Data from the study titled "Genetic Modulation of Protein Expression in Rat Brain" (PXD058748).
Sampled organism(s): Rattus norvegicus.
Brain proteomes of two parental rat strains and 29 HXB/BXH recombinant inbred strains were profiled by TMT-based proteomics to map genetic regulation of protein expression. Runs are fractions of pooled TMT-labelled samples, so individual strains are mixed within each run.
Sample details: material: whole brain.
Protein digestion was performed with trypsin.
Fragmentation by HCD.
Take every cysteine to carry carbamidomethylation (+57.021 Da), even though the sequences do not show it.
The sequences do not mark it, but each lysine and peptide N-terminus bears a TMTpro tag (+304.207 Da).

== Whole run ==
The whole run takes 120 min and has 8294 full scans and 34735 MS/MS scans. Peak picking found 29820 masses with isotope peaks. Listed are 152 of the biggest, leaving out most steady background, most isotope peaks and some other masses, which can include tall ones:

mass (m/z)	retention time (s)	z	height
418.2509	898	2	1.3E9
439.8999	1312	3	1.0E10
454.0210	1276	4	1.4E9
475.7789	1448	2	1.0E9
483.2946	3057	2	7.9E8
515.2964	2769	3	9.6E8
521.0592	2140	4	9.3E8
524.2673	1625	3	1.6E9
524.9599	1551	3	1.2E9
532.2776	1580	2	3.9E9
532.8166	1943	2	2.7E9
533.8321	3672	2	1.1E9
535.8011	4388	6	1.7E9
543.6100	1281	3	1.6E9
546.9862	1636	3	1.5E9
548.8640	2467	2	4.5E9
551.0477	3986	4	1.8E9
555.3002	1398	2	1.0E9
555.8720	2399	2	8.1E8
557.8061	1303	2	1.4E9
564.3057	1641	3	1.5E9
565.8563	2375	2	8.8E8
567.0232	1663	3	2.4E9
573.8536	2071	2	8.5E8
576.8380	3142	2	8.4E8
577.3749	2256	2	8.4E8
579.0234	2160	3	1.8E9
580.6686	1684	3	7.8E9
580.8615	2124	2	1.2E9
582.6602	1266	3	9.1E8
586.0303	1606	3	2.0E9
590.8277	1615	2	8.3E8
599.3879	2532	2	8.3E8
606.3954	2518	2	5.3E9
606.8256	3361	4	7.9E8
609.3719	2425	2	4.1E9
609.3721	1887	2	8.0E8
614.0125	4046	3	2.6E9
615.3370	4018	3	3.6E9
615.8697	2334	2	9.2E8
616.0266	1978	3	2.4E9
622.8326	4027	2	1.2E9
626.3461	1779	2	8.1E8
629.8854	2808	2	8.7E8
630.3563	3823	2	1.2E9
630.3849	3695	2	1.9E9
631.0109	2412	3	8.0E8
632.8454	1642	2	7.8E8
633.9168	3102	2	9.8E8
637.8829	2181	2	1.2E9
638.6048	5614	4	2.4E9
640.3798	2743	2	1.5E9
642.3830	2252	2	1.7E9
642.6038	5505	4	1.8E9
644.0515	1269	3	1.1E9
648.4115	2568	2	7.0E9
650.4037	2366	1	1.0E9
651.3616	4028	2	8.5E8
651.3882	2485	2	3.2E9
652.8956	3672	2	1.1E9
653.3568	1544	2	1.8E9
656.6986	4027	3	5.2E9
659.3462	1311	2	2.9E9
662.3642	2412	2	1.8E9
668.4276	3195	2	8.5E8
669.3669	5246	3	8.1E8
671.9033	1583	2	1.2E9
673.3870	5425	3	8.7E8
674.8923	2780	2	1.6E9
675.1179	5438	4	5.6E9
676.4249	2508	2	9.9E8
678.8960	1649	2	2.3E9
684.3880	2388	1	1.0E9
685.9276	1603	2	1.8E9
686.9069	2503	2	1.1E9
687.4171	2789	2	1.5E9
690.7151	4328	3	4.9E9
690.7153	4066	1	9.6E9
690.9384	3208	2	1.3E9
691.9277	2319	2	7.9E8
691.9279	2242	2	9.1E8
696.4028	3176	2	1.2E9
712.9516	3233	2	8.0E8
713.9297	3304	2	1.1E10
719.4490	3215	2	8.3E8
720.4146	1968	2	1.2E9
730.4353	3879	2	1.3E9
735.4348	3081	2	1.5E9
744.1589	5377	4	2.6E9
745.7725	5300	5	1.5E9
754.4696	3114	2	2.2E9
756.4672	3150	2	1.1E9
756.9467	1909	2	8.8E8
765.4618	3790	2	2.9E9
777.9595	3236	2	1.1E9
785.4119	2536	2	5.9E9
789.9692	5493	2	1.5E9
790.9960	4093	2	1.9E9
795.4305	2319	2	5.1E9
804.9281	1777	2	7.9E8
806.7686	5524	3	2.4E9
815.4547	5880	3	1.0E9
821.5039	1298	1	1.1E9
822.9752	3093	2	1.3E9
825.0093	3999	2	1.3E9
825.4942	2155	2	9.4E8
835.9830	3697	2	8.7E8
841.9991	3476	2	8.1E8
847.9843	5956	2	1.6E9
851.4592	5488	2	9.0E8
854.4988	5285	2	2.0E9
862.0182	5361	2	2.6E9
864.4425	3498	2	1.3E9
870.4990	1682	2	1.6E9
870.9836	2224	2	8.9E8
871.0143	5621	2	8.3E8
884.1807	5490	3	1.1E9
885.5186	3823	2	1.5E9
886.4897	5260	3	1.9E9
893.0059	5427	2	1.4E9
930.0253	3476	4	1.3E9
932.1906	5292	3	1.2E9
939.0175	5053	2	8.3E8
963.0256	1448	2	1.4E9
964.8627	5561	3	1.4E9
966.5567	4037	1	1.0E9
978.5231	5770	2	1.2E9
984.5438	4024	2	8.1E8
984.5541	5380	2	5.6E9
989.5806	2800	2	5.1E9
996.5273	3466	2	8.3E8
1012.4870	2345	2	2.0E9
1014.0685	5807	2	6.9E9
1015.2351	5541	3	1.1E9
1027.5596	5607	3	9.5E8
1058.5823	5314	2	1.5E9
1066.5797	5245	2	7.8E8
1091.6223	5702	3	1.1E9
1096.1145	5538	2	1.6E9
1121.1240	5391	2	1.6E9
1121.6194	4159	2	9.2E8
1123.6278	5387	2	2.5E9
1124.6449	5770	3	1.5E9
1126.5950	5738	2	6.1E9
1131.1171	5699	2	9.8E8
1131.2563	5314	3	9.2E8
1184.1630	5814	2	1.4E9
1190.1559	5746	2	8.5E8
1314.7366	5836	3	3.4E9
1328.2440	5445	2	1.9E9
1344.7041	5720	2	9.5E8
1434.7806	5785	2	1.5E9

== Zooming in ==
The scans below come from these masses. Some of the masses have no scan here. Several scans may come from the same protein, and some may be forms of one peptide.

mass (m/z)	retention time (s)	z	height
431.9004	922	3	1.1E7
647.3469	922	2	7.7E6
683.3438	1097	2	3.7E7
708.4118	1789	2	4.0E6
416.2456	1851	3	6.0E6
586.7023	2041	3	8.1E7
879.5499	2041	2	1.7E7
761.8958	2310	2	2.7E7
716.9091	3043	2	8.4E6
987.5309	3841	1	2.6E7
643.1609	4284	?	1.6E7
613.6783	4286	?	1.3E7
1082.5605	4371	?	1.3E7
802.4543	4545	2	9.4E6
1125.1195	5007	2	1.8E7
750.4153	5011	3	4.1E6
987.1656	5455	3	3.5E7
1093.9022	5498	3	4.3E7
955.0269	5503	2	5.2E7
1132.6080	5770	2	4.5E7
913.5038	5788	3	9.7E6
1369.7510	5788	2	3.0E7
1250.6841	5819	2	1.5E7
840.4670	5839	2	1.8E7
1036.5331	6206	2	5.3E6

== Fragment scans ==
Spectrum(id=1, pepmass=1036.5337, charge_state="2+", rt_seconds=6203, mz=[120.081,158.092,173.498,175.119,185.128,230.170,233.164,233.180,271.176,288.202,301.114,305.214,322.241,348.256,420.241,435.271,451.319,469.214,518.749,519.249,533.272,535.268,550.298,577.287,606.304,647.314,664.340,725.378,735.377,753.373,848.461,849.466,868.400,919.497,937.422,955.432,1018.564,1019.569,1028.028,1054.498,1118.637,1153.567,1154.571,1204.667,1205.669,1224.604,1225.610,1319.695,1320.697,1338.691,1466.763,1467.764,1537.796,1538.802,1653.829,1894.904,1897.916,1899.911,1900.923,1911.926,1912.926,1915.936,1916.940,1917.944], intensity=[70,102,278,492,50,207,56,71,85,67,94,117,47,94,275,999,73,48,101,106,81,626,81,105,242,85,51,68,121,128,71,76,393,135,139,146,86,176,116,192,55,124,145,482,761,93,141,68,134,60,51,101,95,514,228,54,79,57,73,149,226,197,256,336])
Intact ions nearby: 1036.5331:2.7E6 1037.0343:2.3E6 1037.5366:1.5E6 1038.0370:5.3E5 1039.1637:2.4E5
Potential peptides: {"DDAFDSVVALANDFLR": "very high, 99%"}
Assigned peaks:
| m/z | ion |
|---|---|
| 120.081 | immonium F |
| 158.092 | y1-NH3 |
| 175.119 | y1 |
| 185.128 | internal AL |
| 271.176 | y2-NH3 |
| 288.202 | y2 |
| 301.114 | internal AND |
| 305.214 | whole tag |
| 420.241 | b1 |
| 435.271 | y3 |
| 533.272 | y4-NH3 |
| 535.268 | b2 |
| 550.298 | y4 |
| 606.304 | b3 |
| 647.314 | y5-NH3 |
| 664.340 | y5 |
| 725.378 | y13-NH3++ |
| 735.377 | y6 |
| 753.373 | b4 |
| 848.461 | y7 |
| 849.466 | y7 M+1 |
| 868.400 | b5 |
| 919.497 | y8 |
| 937.422 | b6-H2O |
| 955.432 | b6 |
| 1018.564 | y9 |
| 1028.028 | p-NH3++ |
| 1054.498 | b7 |
| 1153.567 | b8 |
| 1154.571 | b8 M+1 |
| 1204.667 | y11 |
| 1224.604 | b9 |
| 1319.695 | y12 |
| 1466.763 | y13 |
| 1537.796 | y14 |

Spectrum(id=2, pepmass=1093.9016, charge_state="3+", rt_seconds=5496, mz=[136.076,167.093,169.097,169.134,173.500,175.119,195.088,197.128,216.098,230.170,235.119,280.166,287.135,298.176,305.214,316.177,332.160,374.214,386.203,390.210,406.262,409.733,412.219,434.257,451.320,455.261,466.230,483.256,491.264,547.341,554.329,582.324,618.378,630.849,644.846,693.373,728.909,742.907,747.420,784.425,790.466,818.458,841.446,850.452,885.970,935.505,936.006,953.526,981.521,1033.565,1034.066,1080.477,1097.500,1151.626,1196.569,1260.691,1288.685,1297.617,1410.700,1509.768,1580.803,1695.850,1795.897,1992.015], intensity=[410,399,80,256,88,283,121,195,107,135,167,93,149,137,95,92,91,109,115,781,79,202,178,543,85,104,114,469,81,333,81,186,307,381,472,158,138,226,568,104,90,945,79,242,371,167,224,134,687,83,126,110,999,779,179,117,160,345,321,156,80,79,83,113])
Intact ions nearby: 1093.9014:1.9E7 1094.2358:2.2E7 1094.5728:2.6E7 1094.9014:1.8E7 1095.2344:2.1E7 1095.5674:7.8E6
Potential peptides: {"EIAEAYLGHPVTNAVITVPAYFNDSQR": "very high, 99%"}
Assigned peaks:
| m/z | ion |
|---|---|
| 136.076 | immonium Y |
| 167.093 | internal GH-CO |
| 169.097 | internal PA |
| 169.134 | internal PV-CO |
| 175.119 | y1 |
| 195.088 | internal GH |
| 197.128 | internal PV |
| 216.098 | internal TN |
| 235.119 | internal HP |
| 280.166 | internal PVT-H2O |
| 287.135 | internal TNA |
| 298.176 | internal PVT |
| 305.214 | whole tag |
| 332.160 | internal PAY |
| 386.203 | internal VTNA |
| 390.210 | y3 |
| 406.262 | a1 |
| 412.219 | internal PVTN |
| 434.257 | b1 |
| 483.256 | internal PVTNA |
| 547.341 | b2 |
| 582.324 | internal PVTNAV |
| 618.378 | b3 |
| 644.846 | b9++ |
| 693.373 | b10++ |
| 742.907 | b11++ |
| 747.420 | b4 |
| 784.425 | b12-H2O++ |
| 790.466 | a5 |
| 818.458 | b5 |
| 841.446 | b13-H2O++ |
| 850.452 | b13++ |
| 885.970 | b14++ |
| 935.505 | b15++ |
| 936.006 | b15++ M+1 |
| 953.526 | a6 |
| 981.521 | b6 |
| 1033.565 | b17-H2O++ |
| 1034.066 | b17-NH3++ |
| 1080.477 | y9-NH3 |
| 1097.500 | y9 |
| 1151.626 | b8 |
| 1196.569 | y10 |
| 1260.691 | a9 |
| 1288.685 | b9 |
| 1297.617 | y11 |
| 1410.700 | y12 |
| 1509.768 | y13 |
| 1580.803 | y14 |
| 1795.897 | y16 |
| 1992.015 | y18 |

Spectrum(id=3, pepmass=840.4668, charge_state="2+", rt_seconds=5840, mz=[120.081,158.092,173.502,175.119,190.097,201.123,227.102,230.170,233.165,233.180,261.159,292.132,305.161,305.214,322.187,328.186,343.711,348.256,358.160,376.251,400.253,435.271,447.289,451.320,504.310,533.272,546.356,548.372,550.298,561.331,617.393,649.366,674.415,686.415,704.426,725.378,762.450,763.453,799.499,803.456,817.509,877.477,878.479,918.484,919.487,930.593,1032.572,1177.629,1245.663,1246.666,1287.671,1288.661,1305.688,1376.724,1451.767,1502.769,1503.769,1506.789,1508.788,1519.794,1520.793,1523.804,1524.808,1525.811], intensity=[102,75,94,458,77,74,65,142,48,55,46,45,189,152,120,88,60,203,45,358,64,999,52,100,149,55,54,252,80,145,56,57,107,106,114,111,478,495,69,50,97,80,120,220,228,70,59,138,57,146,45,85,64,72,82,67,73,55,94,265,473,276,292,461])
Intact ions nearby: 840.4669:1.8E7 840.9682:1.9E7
Potential peptides: {"AQGLEDLVDIFR": "very high, 99%"}
Assigned peaks:
| m/z | ion |
|---|---|
| 120.081 | immonium F |
| 158.092 | y1-NH3 |
| 175.119 | y1 |
| 233.165 | internal IF-CO |
| 261.159 | internal IF |
| 305.161 | y2-NH3 |
| 305.214 | whole tag |
| 322.187 | y2 |
| 328.186 | internal DLV |
| 348.256 | a1 |
| 358.160 | internal LED |
| 376.251 | b1 |
| 435.271 | y3 |
| 504.310 | b2 |
| 533.272 | y4-NH3 |
| 550.298 | y4 |
| 561.331 | b3 |
| 649.366 | y5 |
| 674.415 | b4 |
| 762.450 | y6 |
| 803.456 | b5 |
| 877.477 | y7 |
| 918.484 | b6 |
| 919.487 | b6 M+1 |
| 1245.663 | b9 |

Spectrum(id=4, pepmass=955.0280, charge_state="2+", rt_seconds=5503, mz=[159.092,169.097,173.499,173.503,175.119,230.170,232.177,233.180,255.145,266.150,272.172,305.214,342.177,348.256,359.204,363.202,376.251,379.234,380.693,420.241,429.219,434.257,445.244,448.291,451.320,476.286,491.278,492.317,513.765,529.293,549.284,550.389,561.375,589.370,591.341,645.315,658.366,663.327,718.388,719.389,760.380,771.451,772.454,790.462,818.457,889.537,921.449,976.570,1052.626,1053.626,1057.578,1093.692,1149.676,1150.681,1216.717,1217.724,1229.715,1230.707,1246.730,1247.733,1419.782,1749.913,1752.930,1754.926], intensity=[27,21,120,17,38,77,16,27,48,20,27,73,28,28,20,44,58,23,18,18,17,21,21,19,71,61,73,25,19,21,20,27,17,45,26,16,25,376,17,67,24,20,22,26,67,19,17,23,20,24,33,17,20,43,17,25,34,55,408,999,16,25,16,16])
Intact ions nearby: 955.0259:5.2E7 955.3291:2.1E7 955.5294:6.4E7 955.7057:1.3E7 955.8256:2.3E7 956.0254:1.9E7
Potential peptides: {"ADGDPPPAILWLSPR": "very high, 99%"}
Assigned peaks:
| m/z | ion |
|---|---|
| 159.092 | immonium W |
| 175.119 | y1 |
| 255.145 | y2-NH3 |
| 266.150 | internal PPA |
| 272.172 | y2 |
| 305.214 | whole tag |
| 342.177 | y3-NH3 |
| 348.256 | a1 |
| 359.204 | y3 |
| 363.202 | internal PPPA |
| 376.251 | b1 |
| 379.234 | internal PPAI |
| 434.257 | y7-NH3++ |
| 476.286 | internal PPPAI |
| 491.278 | b2 |
| 492.317 | internal PPAIL |
| 589.370 | internal PPPAIL |
| 645.315 | b4-H2O |
| 658.366 | y5 |
| 663.327 | b4 |
| 760.380 | b5 |
| 771.451 | y6 |
| 1052.626 | y9 |
| 1053.626 | y9 M+1 |
| 1149.676 | y10 |
| 1246.730 | y11 |

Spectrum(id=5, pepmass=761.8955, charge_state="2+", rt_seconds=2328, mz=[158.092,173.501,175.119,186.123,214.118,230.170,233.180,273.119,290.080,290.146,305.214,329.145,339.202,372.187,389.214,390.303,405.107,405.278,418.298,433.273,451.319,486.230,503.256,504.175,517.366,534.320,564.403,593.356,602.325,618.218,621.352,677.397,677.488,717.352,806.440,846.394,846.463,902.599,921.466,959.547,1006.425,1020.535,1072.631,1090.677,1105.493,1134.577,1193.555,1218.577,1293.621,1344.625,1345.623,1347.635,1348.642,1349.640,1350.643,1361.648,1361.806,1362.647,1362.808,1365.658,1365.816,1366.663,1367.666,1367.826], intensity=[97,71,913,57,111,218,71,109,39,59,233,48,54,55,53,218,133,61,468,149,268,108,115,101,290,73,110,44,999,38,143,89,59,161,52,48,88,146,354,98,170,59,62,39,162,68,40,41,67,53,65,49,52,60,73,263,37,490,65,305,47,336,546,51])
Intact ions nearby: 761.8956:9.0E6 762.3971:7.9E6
Potential peptides: {"LVCEDVNVDR": "very high, 99%"}
Assigned peaks:
| m/z | ion |
|---|---|
| 158.092 | y1-NH3 |
| 175.119 | y1 |
| 186.123 | internal VN-CO |
| 214.118 | internal VN |
| 273.119 | y2-NH3 |
| 290.080 | internal CE |
| 290.146 | y2 |
| 305.214 | whole tag |
| 329.145 | internal DVN |
| 372.187 | y3-NH3 |
| 389.214 | y3 |
| 390.303 | a1 |
| 405.107 | internal CED |
| 418.298 | b1 |
| 486.230 | y4-NH3 |
| 503.256 | y4 |
| 504.175 | internal VCED |
| 517.366 | b2 |
| 602.325 | y5 |
| 677.397 | b3 |
| 717.352 | y6 |
| 806.440 | b4 |
| 846.394 | y7 |
| 921.466 | b5 |
| 1006.425 | y8 |
| 1020.535 | b6 |
| 1105.493 | y9 |
| 1134.577 | b7 |
Likely interfering peptide: QTSPQLIK, 2+, precursor 761.98. Ions: y1 451.319, b2 534.320, y2 564.403, b3 621.352, y3 677.488, b5 846.463, y5 902.599, b6 959.547, b7 1072.631, y7 1090.677

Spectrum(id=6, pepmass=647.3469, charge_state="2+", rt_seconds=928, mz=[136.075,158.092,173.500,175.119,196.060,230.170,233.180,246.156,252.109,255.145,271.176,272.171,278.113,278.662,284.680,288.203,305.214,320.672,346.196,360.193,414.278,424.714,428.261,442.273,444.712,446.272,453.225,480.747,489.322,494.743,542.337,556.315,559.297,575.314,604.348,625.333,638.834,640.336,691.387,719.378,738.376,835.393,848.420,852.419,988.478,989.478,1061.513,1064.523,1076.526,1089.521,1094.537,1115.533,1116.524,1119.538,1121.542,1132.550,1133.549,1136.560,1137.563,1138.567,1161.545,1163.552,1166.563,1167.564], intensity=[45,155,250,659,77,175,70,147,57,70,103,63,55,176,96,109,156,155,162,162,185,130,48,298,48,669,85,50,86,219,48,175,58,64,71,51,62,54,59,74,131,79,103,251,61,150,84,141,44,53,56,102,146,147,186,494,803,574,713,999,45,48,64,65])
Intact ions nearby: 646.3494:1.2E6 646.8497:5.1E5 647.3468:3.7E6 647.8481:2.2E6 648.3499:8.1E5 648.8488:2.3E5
Potential peptides: {"HNYEGTLR": "very high, 99%"}
Assigned peaks:
| m/z | ion |
|---|---|
| 136.075 | immonium Y |
| 158.092 | y1-NH3 |
| 175.119 | y1 |
| 271.176 | y2-NH3 |
| 288.203 | y2 |
| 305.214 | whole tag |
| 414.278 | a1 |
| 424.714 | b4++ |
| 428.261 | y4-H2O |
| 442.273 | b1 |
| 444.712 | b5-NH3++ |
| 446.272 | y4 |
| 453.225 | b5++ |
| 494.743 | b6-H2O++ |
| 556.315 | b2 |
| 575.314 | y5 |
| 638.834 | p-NH3++ |
| 691.387 | a3 |
| 719.378 | b3 |
| 738.376 | y6 |
| 835.393 | y7-NH3 |
| 848.420 | b4 |
| 852.419 | y7 |
| 988.478 | b6-H2O |

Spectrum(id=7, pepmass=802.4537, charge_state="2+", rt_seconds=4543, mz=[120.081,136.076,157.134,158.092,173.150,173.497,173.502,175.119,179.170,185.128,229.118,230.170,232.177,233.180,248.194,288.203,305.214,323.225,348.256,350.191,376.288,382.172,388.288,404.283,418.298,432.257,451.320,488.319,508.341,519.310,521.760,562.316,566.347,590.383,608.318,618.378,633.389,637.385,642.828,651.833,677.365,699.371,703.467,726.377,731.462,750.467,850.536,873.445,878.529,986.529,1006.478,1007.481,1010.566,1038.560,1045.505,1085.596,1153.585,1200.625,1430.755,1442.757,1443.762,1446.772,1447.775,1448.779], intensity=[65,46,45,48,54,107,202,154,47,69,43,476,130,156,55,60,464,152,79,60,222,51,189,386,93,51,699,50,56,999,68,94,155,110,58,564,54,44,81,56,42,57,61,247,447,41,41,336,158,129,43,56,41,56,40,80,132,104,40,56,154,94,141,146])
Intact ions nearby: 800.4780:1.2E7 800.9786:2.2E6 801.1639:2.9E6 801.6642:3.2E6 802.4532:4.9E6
Potential peptides: {"VDVIFCDK": "very high, 99%"}
Assigned peaks:
| m/z | ion |
|---|---|
| 120.081 | immonium F |
| 305.214 | whole tag |
| 376.288 | a1 |
| 404.283 | b1 |
| 451.320 | y1 |
| 519.310 | b2 |
| 566.347 | y2 |
| 590.383 | a3 |
| 618.378 | b3 |
| 703.467 | a4 |
| 726.377 | y3 |
| 731.462 | b4 |
| 850.536 | a5 |
| 873.445 | y4 |
| 878.529 | b5 |
| 986.529 | y5 |
| 1010.566 | a6 |
| 1038.560 | b6 |
| 1085.596 | y6 |
| 1153.585 | b7 |
| 1200.625 | y7 |

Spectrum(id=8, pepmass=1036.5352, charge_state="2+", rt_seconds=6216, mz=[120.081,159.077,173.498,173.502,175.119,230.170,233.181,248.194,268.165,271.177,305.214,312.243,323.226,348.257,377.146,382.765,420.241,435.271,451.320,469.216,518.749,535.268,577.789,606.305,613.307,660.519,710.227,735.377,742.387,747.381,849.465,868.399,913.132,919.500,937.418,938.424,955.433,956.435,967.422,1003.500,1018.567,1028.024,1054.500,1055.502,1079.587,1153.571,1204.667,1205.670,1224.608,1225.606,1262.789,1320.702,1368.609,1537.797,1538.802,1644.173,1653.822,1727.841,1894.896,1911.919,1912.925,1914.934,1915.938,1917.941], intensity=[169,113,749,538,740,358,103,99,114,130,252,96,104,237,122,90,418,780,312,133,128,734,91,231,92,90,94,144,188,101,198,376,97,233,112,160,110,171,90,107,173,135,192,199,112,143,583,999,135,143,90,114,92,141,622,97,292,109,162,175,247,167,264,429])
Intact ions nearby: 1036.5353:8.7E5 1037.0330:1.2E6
The same precursor as scan 1 and at about the same time. The peaks in common include scan 1's b9, y1, y3, y6, y8, y9, y11 and y14.
Potential peptides: {"DDAFDSVVALANDFLR": "very high, 99%"}
Assigned peaks:
| m/z | ion |
|---|---|
| 120.081 | immonium F |
| 175.119 | y1 |
| 271.177 | y2-NH3 |
| 305.214 | whole tag |
| 377.146 | internal NDF |
| 420.241 | b1 |
| 435.271 | y3 |
| 535.268 | b2 |
| 606.305 | b3 |
| 735.377 | y6 |
| 868.399 | b5 |
| 919.500 | y8 |
| 937.418 | b6-H2O |
| 955.433 | b6 |
| 1018.567 | y9 |
| 1028.024 | p-NH3++ |
| 1054.500 | b7 |
| 1055.502 | b7 M+1 |
| 1153.571 | b8 |
| 1204.667 | y11 |
| 1224.608 | b9 |
| 1225.606 | b9 M+1 |
| 1537.797 | y14 |

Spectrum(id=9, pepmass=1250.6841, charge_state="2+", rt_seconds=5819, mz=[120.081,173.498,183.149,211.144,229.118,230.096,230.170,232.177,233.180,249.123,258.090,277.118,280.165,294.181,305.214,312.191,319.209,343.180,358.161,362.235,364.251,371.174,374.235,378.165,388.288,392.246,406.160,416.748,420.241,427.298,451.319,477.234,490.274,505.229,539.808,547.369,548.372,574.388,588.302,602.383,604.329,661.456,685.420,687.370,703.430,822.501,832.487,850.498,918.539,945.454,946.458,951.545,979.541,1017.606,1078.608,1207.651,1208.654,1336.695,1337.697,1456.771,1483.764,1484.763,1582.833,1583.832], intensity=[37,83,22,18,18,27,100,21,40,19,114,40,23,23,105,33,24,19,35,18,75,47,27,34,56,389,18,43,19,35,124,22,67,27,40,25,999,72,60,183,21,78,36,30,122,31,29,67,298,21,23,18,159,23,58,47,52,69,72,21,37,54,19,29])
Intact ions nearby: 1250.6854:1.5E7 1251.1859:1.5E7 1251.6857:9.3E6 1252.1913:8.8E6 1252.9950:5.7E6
Potential peptides: {"SPITFEVEEFVPCIPK": "very high, 99%"}
Assigned peaks:
| m/z | ion |
|---|---|
| 120.081 | immonium F |
| 183.149 | internal PI-CO |
| 211.144 | internal PI |
| 229.118 | internal EV |
| 230.096 | internal PC-CO |
| 249.123 | internal TF |
| 258.090 | internal PC |
| 277.118 | internal FE |
| 294.181 | internal PIT-H2O |
| 305.214 | whole tag |
| 312.191 | internal PIT |
| 358.161 | internal EVE |
| 364.251 | a1 |
| 371.174 | internal PCI |
| 378.165 | internal TFE |
| 392.246 | b1 |
| 406.160 | internal EEF |
| 451.319 | y1 |
| 477.234 | internal TFEV |
| 505.229 | internal FEVE |
| 548.372 | y2 |
| 574.388 | a3 |
| 588.302 | internal PITFE |
| 602.383 | b3 |
| 661.456 | y3 |
| 685.420 | b4-H2O |
| 687.370 | internal PITFEV |
| 703.430 | b4 |
| 822.501 | a5 |
| 832.487 | b5-H2O |
| 850.498 | b5 |
| 918.539 | y5 |
| 951.545 | a6 |
| 979.541 | b6 |
| 1017.606 | y6 |
| 1078.608 | b7 |
| 1207.651 | b8 |
| 1208.654 | b8 M+1 |
| 1336.695 | b9 |
| 1337.697 | b9 M+1 |
| 1483.764 | b10 |
| 1484.763 | b10 M+1 |
| 1582.833 | b11 |
| 1583.832 | b11 M+1 |

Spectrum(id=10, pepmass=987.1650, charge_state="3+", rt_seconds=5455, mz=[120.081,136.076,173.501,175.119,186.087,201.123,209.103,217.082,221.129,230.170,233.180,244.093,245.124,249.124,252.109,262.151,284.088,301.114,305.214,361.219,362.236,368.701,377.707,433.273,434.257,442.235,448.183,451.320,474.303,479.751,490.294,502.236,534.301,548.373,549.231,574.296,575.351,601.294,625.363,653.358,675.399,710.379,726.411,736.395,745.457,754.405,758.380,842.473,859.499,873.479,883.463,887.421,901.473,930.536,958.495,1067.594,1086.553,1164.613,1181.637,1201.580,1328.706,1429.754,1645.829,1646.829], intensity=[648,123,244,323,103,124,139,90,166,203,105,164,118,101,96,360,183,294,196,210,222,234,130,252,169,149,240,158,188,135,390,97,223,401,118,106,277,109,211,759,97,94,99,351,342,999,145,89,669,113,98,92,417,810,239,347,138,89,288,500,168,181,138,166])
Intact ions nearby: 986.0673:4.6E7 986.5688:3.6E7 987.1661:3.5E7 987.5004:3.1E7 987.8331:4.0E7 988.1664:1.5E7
Potential peptides: {"GAGYTFGQDISETFNHANGLTLVSR": "very high, 99%"}
Assigned peaks:
| m/z | ion |
|---|---|
| 120.081 | immonium F |
| 136.076 | immonium Y |
| 175.119 | y1 |
| 186.087 | internal GQ |
| 201.123 | internal IS |
| 209.103 | internal HA |
| 217.082 | internal SE |
| 221.129 | internal TF-CO |
| 244.093 | internal QD |
| 245.124 | y2-NH3 |
| 249.124 | internal TF |
| 252.109 | internal NH |
| 262.151 | y2 |
| 301.114 | internal GQD |
| 305.214 | whole tag |
| 361.219 | y3 |
| 362.236 | b1 |
| 433.273 | b2 |
| 448.183 | internal FGQD |
| 474.303 | y4 |
| 490.294 | b3 |
| 534.301 | y10++ |
| 575.351 | y5 |
| 625.363 | a4 |
| 653.358 | b4 |
| 726.411 | a5 |
| 736.395 | b5-H2O |
| 745.457 | y7 |
| 754.405 | b5 |
| 842.473 | y8-NH3 |
| 859.499 | y8 |
| 873.479 | a6 |
| 883.463 | b6-H2O |
| 901.473 | b6 |
| 930.536 | y9 |
| 958.495 | b7 |
| 1067.594 | y10 |
| 1086.553 | b8 |
| 1164.613 | y11-NH3 |
| 1181.637 | y11 |
| 1201.580 | b9 |
| 1328.706 | y12 |
| 1429.754 | y13 |
| 1645.829 | y15 |
| 1646.829 | y15 M+1 |

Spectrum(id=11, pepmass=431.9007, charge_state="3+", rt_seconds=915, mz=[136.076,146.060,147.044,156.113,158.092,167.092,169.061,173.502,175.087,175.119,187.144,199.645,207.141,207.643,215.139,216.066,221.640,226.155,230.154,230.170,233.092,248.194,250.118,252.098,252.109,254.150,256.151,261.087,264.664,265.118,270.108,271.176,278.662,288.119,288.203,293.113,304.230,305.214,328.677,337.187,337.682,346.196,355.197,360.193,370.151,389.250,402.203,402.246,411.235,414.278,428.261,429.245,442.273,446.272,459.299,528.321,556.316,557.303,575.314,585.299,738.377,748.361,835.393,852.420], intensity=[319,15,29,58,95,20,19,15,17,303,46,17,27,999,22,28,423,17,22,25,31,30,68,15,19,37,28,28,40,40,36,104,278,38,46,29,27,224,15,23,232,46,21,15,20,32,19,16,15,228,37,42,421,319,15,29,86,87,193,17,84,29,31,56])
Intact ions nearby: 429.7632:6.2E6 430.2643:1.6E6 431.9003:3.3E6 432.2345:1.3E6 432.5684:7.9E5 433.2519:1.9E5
The same neutral mass as scan 6, at another charge and at about the same time. Shared peaks include scan 6's b1, b2, y1, y2, y4, y5, y6 and y7.
Potential peptides: {"HNYEGTLR": "very high, 99%"}
Assigned peaks:
| m/z | ion |
|---|---|
| 136.076 | immonium Y |
| 158.092 | y1-NH3 |
| 175.119 | y1 |
| 187.144 | internal TL-CO |
| 215.139 | internal TL |
| 221.640 | b1++ |
| 265.118 | internal YE-CO |
| 270.108 | internal EGT-H2O |
| 271.176 | y2-NH3 |
| 278.662 | b2++ |
| 288.119 | internal EGT |
| 288.203 | y2 |
| 293.113 | internal YE |
| 305.214 | whole tag |
| 360.193 | b3++ |
| 389.250 | y3 |
| 414.278 | a1 |
| 428.261 | y4-H2O |
| 429.245 | y4-NH3 |
| 442.273 | b1 |
| 446.272 | y4 |
| 528.321 | a2 |
| 556.316 | b2 |
| 557.303 | y5-H2O |
| 575.314 | y5 |
| 738.377 | y6 |
| 835.393 | y7-NH3 |
| 852.420 | y7 |

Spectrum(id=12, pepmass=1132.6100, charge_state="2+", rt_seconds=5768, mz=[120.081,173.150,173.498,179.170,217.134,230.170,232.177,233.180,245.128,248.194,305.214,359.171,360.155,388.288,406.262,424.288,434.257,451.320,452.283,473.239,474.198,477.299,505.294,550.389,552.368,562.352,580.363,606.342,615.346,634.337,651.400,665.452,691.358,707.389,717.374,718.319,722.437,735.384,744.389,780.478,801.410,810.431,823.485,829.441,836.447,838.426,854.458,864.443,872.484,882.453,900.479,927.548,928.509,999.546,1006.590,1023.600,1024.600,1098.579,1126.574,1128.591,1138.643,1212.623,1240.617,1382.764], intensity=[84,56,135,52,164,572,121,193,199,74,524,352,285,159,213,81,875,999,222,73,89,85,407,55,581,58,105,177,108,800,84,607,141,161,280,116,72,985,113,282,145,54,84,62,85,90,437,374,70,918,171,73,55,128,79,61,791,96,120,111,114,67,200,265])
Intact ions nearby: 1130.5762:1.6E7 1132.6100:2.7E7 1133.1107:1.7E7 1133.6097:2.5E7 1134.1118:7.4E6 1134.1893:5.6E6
Potential peptides: {"EAETFPFNPFDLTK": "very high, 99%"}
Assigned peaks:
| m/z | ion |
|---|---|
| 120.081 | immonium F |
| 217.134 | internal FP-CO |
| 245.128 | internal FP |
| 305.214 | whole tag |
| 359.171 | internal PFN |
| 360.155 | internal PFD |
| 406.262 | a1 |
| 434.257 | b1 |
| 451.320 | y1 |
| 473.239 | internal PFDL |
| 474.198 | internal NPFD |
| 477.299 | a2 |
| 505.294 | b2 |
| 552.368 | y2 |
| 606.342 | a3 |
| 634.337 | b3 |
| 665.452 | y3 |
| 707.389 | a4 |
| 717.374 | b4-H2O |
| 718.319 | internal PFNPFD |
| 735.384 | b4 |
| 780.478 | y4 |
| 854.458 | a5 |
| 864.443 | b5-H2O |
| 882.453 | b5 |
| 927.548 | y5 |
| 1006.590 | y6-H2O |
| 1024.600 | y6 |
| 1098.579 | a7 |
| 1126.574 | b7 |
| 1138.643 | y7 |
| 1212.623 | a8 |
| 1240.617 | b8 |
| 1382.764 | y9 |

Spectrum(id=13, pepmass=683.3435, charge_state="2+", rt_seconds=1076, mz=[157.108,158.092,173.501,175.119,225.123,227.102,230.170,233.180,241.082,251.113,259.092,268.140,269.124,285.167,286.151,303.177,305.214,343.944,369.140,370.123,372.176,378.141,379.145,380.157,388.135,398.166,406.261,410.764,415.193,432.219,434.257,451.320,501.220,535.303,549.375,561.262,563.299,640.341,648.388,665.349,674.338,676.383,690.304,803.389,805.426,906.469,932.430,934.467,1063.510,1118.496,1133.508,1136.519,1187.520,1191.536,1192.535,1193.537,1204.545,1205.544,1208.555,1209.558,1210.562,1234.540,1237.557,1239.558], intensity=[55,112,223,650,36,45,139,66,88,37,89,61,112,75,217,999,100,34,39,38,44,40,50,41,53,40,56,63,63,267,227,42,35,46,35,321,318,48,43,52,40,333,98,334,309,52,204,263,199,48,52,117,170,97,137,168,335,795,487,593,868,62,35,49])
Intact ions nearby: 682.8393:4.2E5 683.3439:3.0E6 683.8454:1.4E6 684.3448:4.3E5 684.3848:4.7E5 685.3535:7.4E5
Potential peptides: {"EELEEEQR": "very high, 99%"}
Assigned peaks:
| m/z | ion |
|---|---|
| 157.108 | y1-H2O |
| 158.092 | y1-NH3 |
| 175.119 | y1 |
| 241.082 | internal EE-H2O |
| 259.092 | internal EE |
| 285.167 | y2-H2O |
| 286.151 | y2-NH3 |
| 303.177 | y2 |
| 305.214 | whole tag |
| 370.123 | internal EEE-H2O |
| 372.176 | internal ELE |
| 388.135 | internal EEE |
| 406.261 | a1 |
| 415.193 | y3-NH3 |
| 432.219 | y3 |
| 434.257 | b1 |
| 501.220 | internal ELEE |
| 535.303 | a2 |
| 561.262 | y4 |
| 563.299 | b2 |
| 648.388 | a3 |
| 674.338 | p-H2O++ |
| 676.383 | b3 |
| 690.304 | y5 |
| 803.389 | y6 |
| 805.426 | b4 |
| 906.469 | a5 |
| 932.430 | y7 |
| 934.467 | b5 |
| 1063.510 | b6 |

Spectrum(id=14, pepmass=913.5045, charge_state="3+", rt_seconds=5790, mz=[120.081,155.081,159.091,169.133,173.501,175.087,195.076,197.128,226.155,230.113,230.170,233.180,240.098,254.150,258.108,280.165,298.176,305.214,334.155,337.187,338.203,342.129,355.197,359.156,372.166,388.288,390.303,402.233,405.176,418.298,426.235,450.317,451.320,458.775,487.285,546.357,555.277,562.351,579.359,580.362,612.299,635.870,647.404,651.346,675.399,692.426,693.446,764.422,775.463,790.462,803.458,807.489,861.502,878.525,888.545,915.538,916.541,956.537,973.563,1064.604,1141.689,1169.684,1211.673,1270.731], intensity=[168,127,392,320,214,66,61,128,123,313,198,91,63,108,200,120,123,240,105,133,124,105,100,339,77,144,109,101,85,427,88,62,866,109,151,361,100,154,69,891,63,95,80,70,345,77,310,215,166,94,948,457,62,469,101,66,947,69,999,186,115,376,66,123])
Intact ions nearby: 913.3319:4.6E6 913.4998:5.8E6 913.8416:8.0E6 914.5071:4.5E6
Potential peptides: {"LQEQLGPVTQEFWANLEK": "very high, 99%"}
Assigned peaks:
| m/z | ion |
|---|---|
| 120.081 | immonium F |
| 155.081 | internal GP |
| 159.091 | immonium W |
| 169.133 | internal PV-CO |
| 197.128 | internal PV |
| 230.113 | internal TQ |
| 240.098 | internal QE-H2O |
| 254.150 | internal GPV |
| 258.108 | internal QE |
| 280.165 | internal PVT-H2O |
| 298.176 | internal PVT |
| 305.214 | whole tag |
| 334.155 | internal FW |
| 355.197 | internal GPVT |
| 359.156 | internal TQE |
| 372.166 | internal WAN |
| 390.303 | a1 |
| 405.176 | internal QEF |
| 418.298 | b1 |
| 426.235 | internal PVTQ |
| 451.320 | y1 |
| 546.357 | b2 |
| 555.277 | internal PVTQE |
| 562.351 | y2-H2O |
| 580.362 | y2 |
| 647.404 | a3 |
| 675.399 | b3 |
| 693.446 | y3 |
| 775.463 | a4 |
| 790.462 | y4-NH3 |
| 803.458 | b4 |
| 807.489 | y4 |
| 861.502 | y5-NH3 |
| 878.525 | y5 |
| 888.545 | a5 |
| 916.541 | b5 |
| 956.537 | b6-NH3 |
| 973.563 | b6 |
| 1064.604 | y6 |
| 1141.689 | a8 |
| 1169.684 | b8 |
| 1211.673 | y7 |
| 1270.731 | b9 |

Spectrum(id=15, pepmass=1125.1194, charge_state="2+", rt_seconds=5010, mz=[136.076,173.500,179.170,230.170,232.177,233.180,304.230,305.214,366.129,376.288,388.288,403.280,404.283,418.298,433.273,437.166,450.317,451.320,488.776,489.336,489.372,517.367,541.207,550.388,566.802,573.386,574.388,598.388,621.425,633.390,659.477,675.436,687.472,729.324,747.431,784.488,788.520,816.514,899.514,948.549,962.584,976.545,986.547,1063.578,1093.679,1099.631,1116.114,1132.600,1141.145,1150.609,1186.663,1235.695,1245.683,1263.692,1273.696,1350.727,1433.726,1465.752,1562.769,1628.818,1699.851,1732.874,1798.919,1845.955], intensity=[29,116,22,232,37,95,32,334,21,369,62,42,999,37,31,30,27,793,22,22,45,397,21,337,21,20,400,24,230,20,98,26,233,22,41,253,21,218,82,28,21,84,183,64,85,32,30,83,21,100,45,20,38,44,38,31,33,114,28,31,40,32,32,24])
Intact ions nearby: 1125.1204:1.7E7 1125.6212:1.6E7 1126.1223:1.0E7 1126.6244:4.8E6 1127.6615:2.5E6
Potential peptides: {"VIGIECSSISDYAVK": "very high, 99%"}
Assigned peaks:
| m/z | ion |
|---|---|
| 136.076 | immonium Y |
| 305.214 | whole tag |
| 366.129 | internal SDY |
| 376.288 | a1 |
| 404.283 | b1 |
| 437.166 | internal SDYA |
| 451.320 | y1 |
| 489.372 | a2 |
| 517.367 | b2 |
| 550.388 | y2 |
| 574.388 | b3 |
| 621.425 | y3 |
| 659.477 | a4 |
| 687.472 | b4 |
| 784.488 | y4 |
| 788.520 | a5 |
| 816.514 | b5 |
| 899.514 | y5 |
| 948.549 | a6 |
| 976.545 | b6 |
| 986.547 | y6 |
| 1063.578 | b7 |
| 1099.631 | y7 |
| 1116.114 | p-H2O++ |
| 1132.600 | b8-H2O |
| 1150.609 | b8 |
| 1186.663 | y8 |
| 1235.695 | a9 |
| 1245.683 | b9-H2O |
| 1263.692 | b9 |
| 1273.696 | y9 |
| 1350.727 | b10 |
| 1433.726 | y10 |
| 1465.752 | b11 |
| 1562.769 | y11 |
| 1628.818 | b12 |
| 1699.851 | b13 |
| 1732.874 | y13 |
| 1798.919 | b14 |
| 1845.955 | y14 |

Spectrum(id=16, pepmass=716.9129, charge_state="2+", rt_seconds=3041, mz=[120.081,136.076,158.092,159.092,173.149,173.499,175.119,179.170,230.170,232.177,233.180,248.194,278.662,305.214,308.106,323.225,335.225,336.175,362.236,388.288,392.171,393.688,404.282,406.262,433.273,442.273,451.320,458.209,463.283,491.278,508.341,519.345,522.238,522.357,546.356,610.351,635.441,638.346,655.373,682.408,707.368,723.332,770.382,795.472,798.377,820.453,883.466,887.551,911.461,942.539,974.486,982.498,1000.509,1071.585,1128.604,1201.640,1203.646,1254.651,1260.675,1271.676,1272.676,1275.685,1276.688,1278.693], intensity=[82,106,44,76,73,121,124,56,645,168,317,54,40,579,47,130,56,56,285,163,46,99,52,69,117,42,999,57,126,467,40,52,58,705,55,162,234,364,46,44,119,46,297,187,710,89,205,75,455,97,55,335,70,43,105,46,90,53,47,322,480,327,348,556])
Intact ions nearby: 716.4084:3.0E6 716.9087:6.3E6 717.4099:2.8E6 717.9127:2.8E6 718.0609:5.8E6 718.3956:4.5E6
Potential peptides: {"GEFCIAK": "high, 90%"}
Assigned peaks:
| m/z | ion |
|---|---|
| 120.081 | immonium F |
| 305.214 | whole tag |
| 308.106 | internal FC |
| 362.236 | b1 |
| 451.320 | y1 |
| 463.283 | a2 |
| 491.278 | b2 |
| 522.357 | y2 |
| 610.351 | a3 |
| 635.441 | y3 |
| 638.346 | b3 |
| 770.382 | a4 |
| 795.472 | y4 |
| 798.377 | b4 |
| 883.466 | a5 |
| 911.461 | b5 |
| 942.539 | y5 |
| 982.498 | b6 |
| 1071.585 | y6 |

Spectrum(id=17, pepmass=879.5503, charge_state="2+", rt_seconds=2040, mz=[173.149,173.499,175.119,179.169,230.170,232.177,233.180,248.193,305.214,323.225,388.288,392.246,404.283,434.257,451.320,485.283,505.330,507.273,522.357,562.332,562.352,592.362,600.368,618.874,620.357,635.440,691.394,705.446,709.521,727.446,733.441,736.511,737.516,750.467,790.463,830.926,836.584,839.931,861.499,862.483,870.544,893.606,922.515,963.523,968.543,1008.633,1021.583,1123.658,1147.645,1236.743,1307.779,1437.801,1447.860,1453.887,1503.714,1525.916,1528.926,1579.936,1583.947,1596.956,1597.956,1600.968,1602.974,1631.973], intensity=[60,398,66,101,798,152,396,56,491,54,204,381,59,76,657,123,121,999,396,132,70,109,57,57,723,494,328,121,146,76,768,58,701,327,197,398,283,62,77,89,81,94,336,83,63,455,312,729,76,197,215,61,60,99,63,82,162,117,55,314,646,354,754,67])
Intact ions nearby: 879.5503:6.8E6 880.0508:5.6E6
Potential peptides: {"KVGDDIAK": "very high, 99%"}
Assigned peaks:
| m/z | ion |
|---|---|
| 305.214 | whole tag |
| 451.320 | y1 |
| 505.330 | y2-NH3 |
| 522.357 | y2 |
| 562.332 | b5++ |
| 618.874 | b6++ |
| 635.440 | y3 |
| 709.521 | a1 |
| 733.441 | y4-NH3 |
| 737.516 | b1 |
| 750.467 | y4 |
| 836.584 | b2 |
| 870.544 | p-H2O++ |
| 893.606 | b3 |
| 922.515 | y6 |
| 1008.633 | b4 |
| 1021.583 | y7 |
| 1123.658 | b5 |
| 1236.743 | b6 |
| 1307.779 | b7 |

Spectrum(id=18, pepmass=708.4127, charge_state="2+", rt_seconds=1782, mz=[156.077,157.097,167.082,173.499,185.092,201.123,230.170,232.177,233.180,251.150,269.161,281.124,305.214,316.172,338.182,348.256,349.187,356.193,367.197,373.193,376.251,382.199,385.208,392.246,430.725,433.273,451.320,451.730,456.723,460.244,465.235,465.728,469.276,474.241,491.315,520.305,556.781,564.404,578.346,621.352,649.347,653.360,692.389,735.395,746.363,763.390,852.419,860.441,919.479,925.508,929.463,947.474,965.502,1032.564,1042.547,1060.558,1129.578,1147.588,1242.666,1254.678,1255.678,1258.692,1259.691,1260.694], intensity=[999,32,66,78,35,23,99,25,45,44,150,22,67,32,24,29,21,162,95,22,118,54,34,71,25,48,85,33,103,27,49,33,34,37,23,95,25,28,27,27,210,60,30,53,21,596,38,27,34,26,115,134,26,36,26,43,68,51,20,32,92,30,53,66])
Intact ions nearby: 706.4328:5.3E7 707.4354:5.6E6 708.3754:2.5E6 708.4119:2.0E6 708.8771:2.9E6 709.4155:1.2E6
Potential peptides: {"SVSNCLK": "high, 90%"}
Assigned peaks:
| m/z | ion |
|---|---|
| 305.214 | whole tag |
| 392.246 | b1 |
| 451.320 | y1 |
| 491.315 | b2 |
| 564.404 | y2 |
| 578.346 | b3 |
| 692.389 | b4 |
| 852.419 | b5 |
| 925.508 | y5 |
| 965.502 | b6 |

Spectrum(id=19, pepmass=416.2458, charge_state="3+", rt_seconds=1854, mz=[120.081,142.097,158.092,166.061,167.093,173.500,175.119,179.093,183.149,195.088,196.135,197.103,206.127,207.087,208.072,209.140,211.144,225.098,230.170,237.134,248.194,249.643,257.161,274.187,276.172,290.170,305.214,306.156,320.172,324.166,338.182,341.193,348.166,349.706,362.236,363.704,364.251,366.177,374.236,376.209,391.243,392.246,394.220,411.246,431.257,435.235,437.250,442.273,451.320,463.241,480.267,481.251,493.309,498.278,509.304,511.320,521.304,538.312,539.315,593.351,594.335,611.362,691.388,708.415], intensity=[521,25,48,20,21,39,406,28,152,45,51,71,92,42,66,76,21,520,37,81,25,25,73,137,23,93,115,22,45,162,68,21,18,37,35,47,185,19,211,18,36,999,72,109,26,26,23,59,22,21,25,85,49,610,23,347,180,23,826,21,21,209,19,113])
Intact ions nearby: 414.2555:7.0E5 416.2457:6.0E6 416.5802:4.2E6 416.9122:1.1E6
Potential peptides: {"SFPISHVR": "very high, 99%"}
Assigned peaks:
| m/z | ion |
|---|---|
| 120.081 | immonium F |
| 158.092 | y1-NH3 |
| 175.119 | y1 |
| 183.149 | internal PI-CO |
| 197.103 | internal SH-CO |
| 206.127 | y3++ |
| 207.087 | internal SH-H2O |
| 209.140 | internal HV-CO |
| 211.144 | internal PI |
| 225.098 | internal SH |
| 237.134 | internal HV |
| 249.643 | y4++ |
| 257.161 | y2-NH3 |
| 274.187 | y2 |
| 305.214 | whole tag |
| 306.156 | internal SHV-H2O |
| 320.172 | internal ISH-H2O |
| 324.166 | internal SHV |
| 338.182 | internal ISH |
| 364.251 | a1 |
| 392.246 | b1 |
| 394.220 | y3-NH3 |
| 411.246 | y3 |
| 435.235 | internal PISH |
| 437.250 | internal ISHV |
| 480.267 | y4-H2O |
| 481.251 | y4-NH3 |
| 498.278 | y4 |
| 511.320 | a2 |
| 521.304 | b2-H2O |
| 539.315 | b2 |
| 593.351 | y5-H2O |
| 594.335 | y5-NH3 |
| 611.362 | y5 |
| 691.388 | y6-NH3 |
| 708.415 | y6 |

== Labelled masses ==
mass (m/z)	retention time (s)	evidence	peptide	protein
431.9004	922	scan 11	HNYEGTLR	Usp7
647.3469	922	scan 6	HNYEGTLR	Usp7
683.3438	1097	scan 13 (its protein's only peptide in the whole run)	EELEEEQR	Mxra7 (rests on one peptide)
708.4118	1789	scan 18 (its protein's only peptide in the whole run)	SVSNCLK	Gfra1 (rests on one peptide)
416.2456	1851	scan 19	SFPISHVR	Gja1
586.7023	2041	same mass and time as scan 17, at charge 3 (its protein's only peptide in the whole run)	KVGDDIAK	Rpl12 (rests on one peptide)
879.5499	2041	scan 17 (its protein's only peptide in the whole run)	KVGDDIAK	Rpl12 (rests on one peptide)
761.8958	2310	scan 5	LVCEDVNVDR	Rap1gap
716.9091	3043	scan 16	GEFCIAK	Snd1
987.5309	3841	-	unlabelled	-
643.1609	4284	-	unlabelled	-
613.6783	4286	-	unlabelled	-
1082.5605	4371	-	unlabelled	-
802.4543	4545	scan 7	VDVIFCDK	Usp7
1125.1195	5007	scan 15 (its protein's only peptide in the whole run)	VIGIECSSISDYAVK	Prmt1 (rests on one peptide)
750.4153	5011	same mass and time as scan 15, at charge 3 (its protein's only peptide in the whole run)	VIGIECSSISDYAVK	Prmt1 (rests on one peptide)
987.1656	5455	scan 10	GAGYTFGQDISETFNHANGLTLVSR	Ppp2ca (or a close relative)
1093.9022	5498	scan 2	EIAEAYLGHPVTNAVITVPAYFNDSQR	Hspa1b
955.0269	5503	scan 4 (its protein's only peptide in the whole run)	ADGDPPPAILWLSPR	Lingo1 (rests on one peptide)
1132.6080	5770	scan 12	EAETFPFNPFDLTK	Cat
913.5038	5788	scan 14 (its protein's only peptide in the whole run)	LQEQLGPVTQEFWANLEK	Apoa1 (rests on one peptide)
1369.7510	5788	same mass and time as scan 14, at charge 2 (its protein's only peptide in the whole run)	LQEQLGPVTQEFWANLEK	Apoa1 (rests on one peptide)
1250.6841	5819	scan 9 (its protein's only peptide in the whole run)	SPITFEVEEFVPCIPK	Dock9 (rests on one peptide)
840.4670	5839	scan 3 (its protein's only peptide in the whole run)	AQGLEDLVDIFR	Wdsub1 (rests on one peptide)
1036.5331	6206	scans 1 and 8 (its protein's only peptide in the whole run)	DDAFDSVVALANDFLR	Cpt1c (rests on one peptide)

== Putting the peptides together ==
- Scans 6, 7 and 11: 2 peptides of Ubiquitin carboxyl-terminal hydrolase 7 (Usp7, Q4VSI4). These scans cover residues 795-802 and 856-863 of its 1103 residues.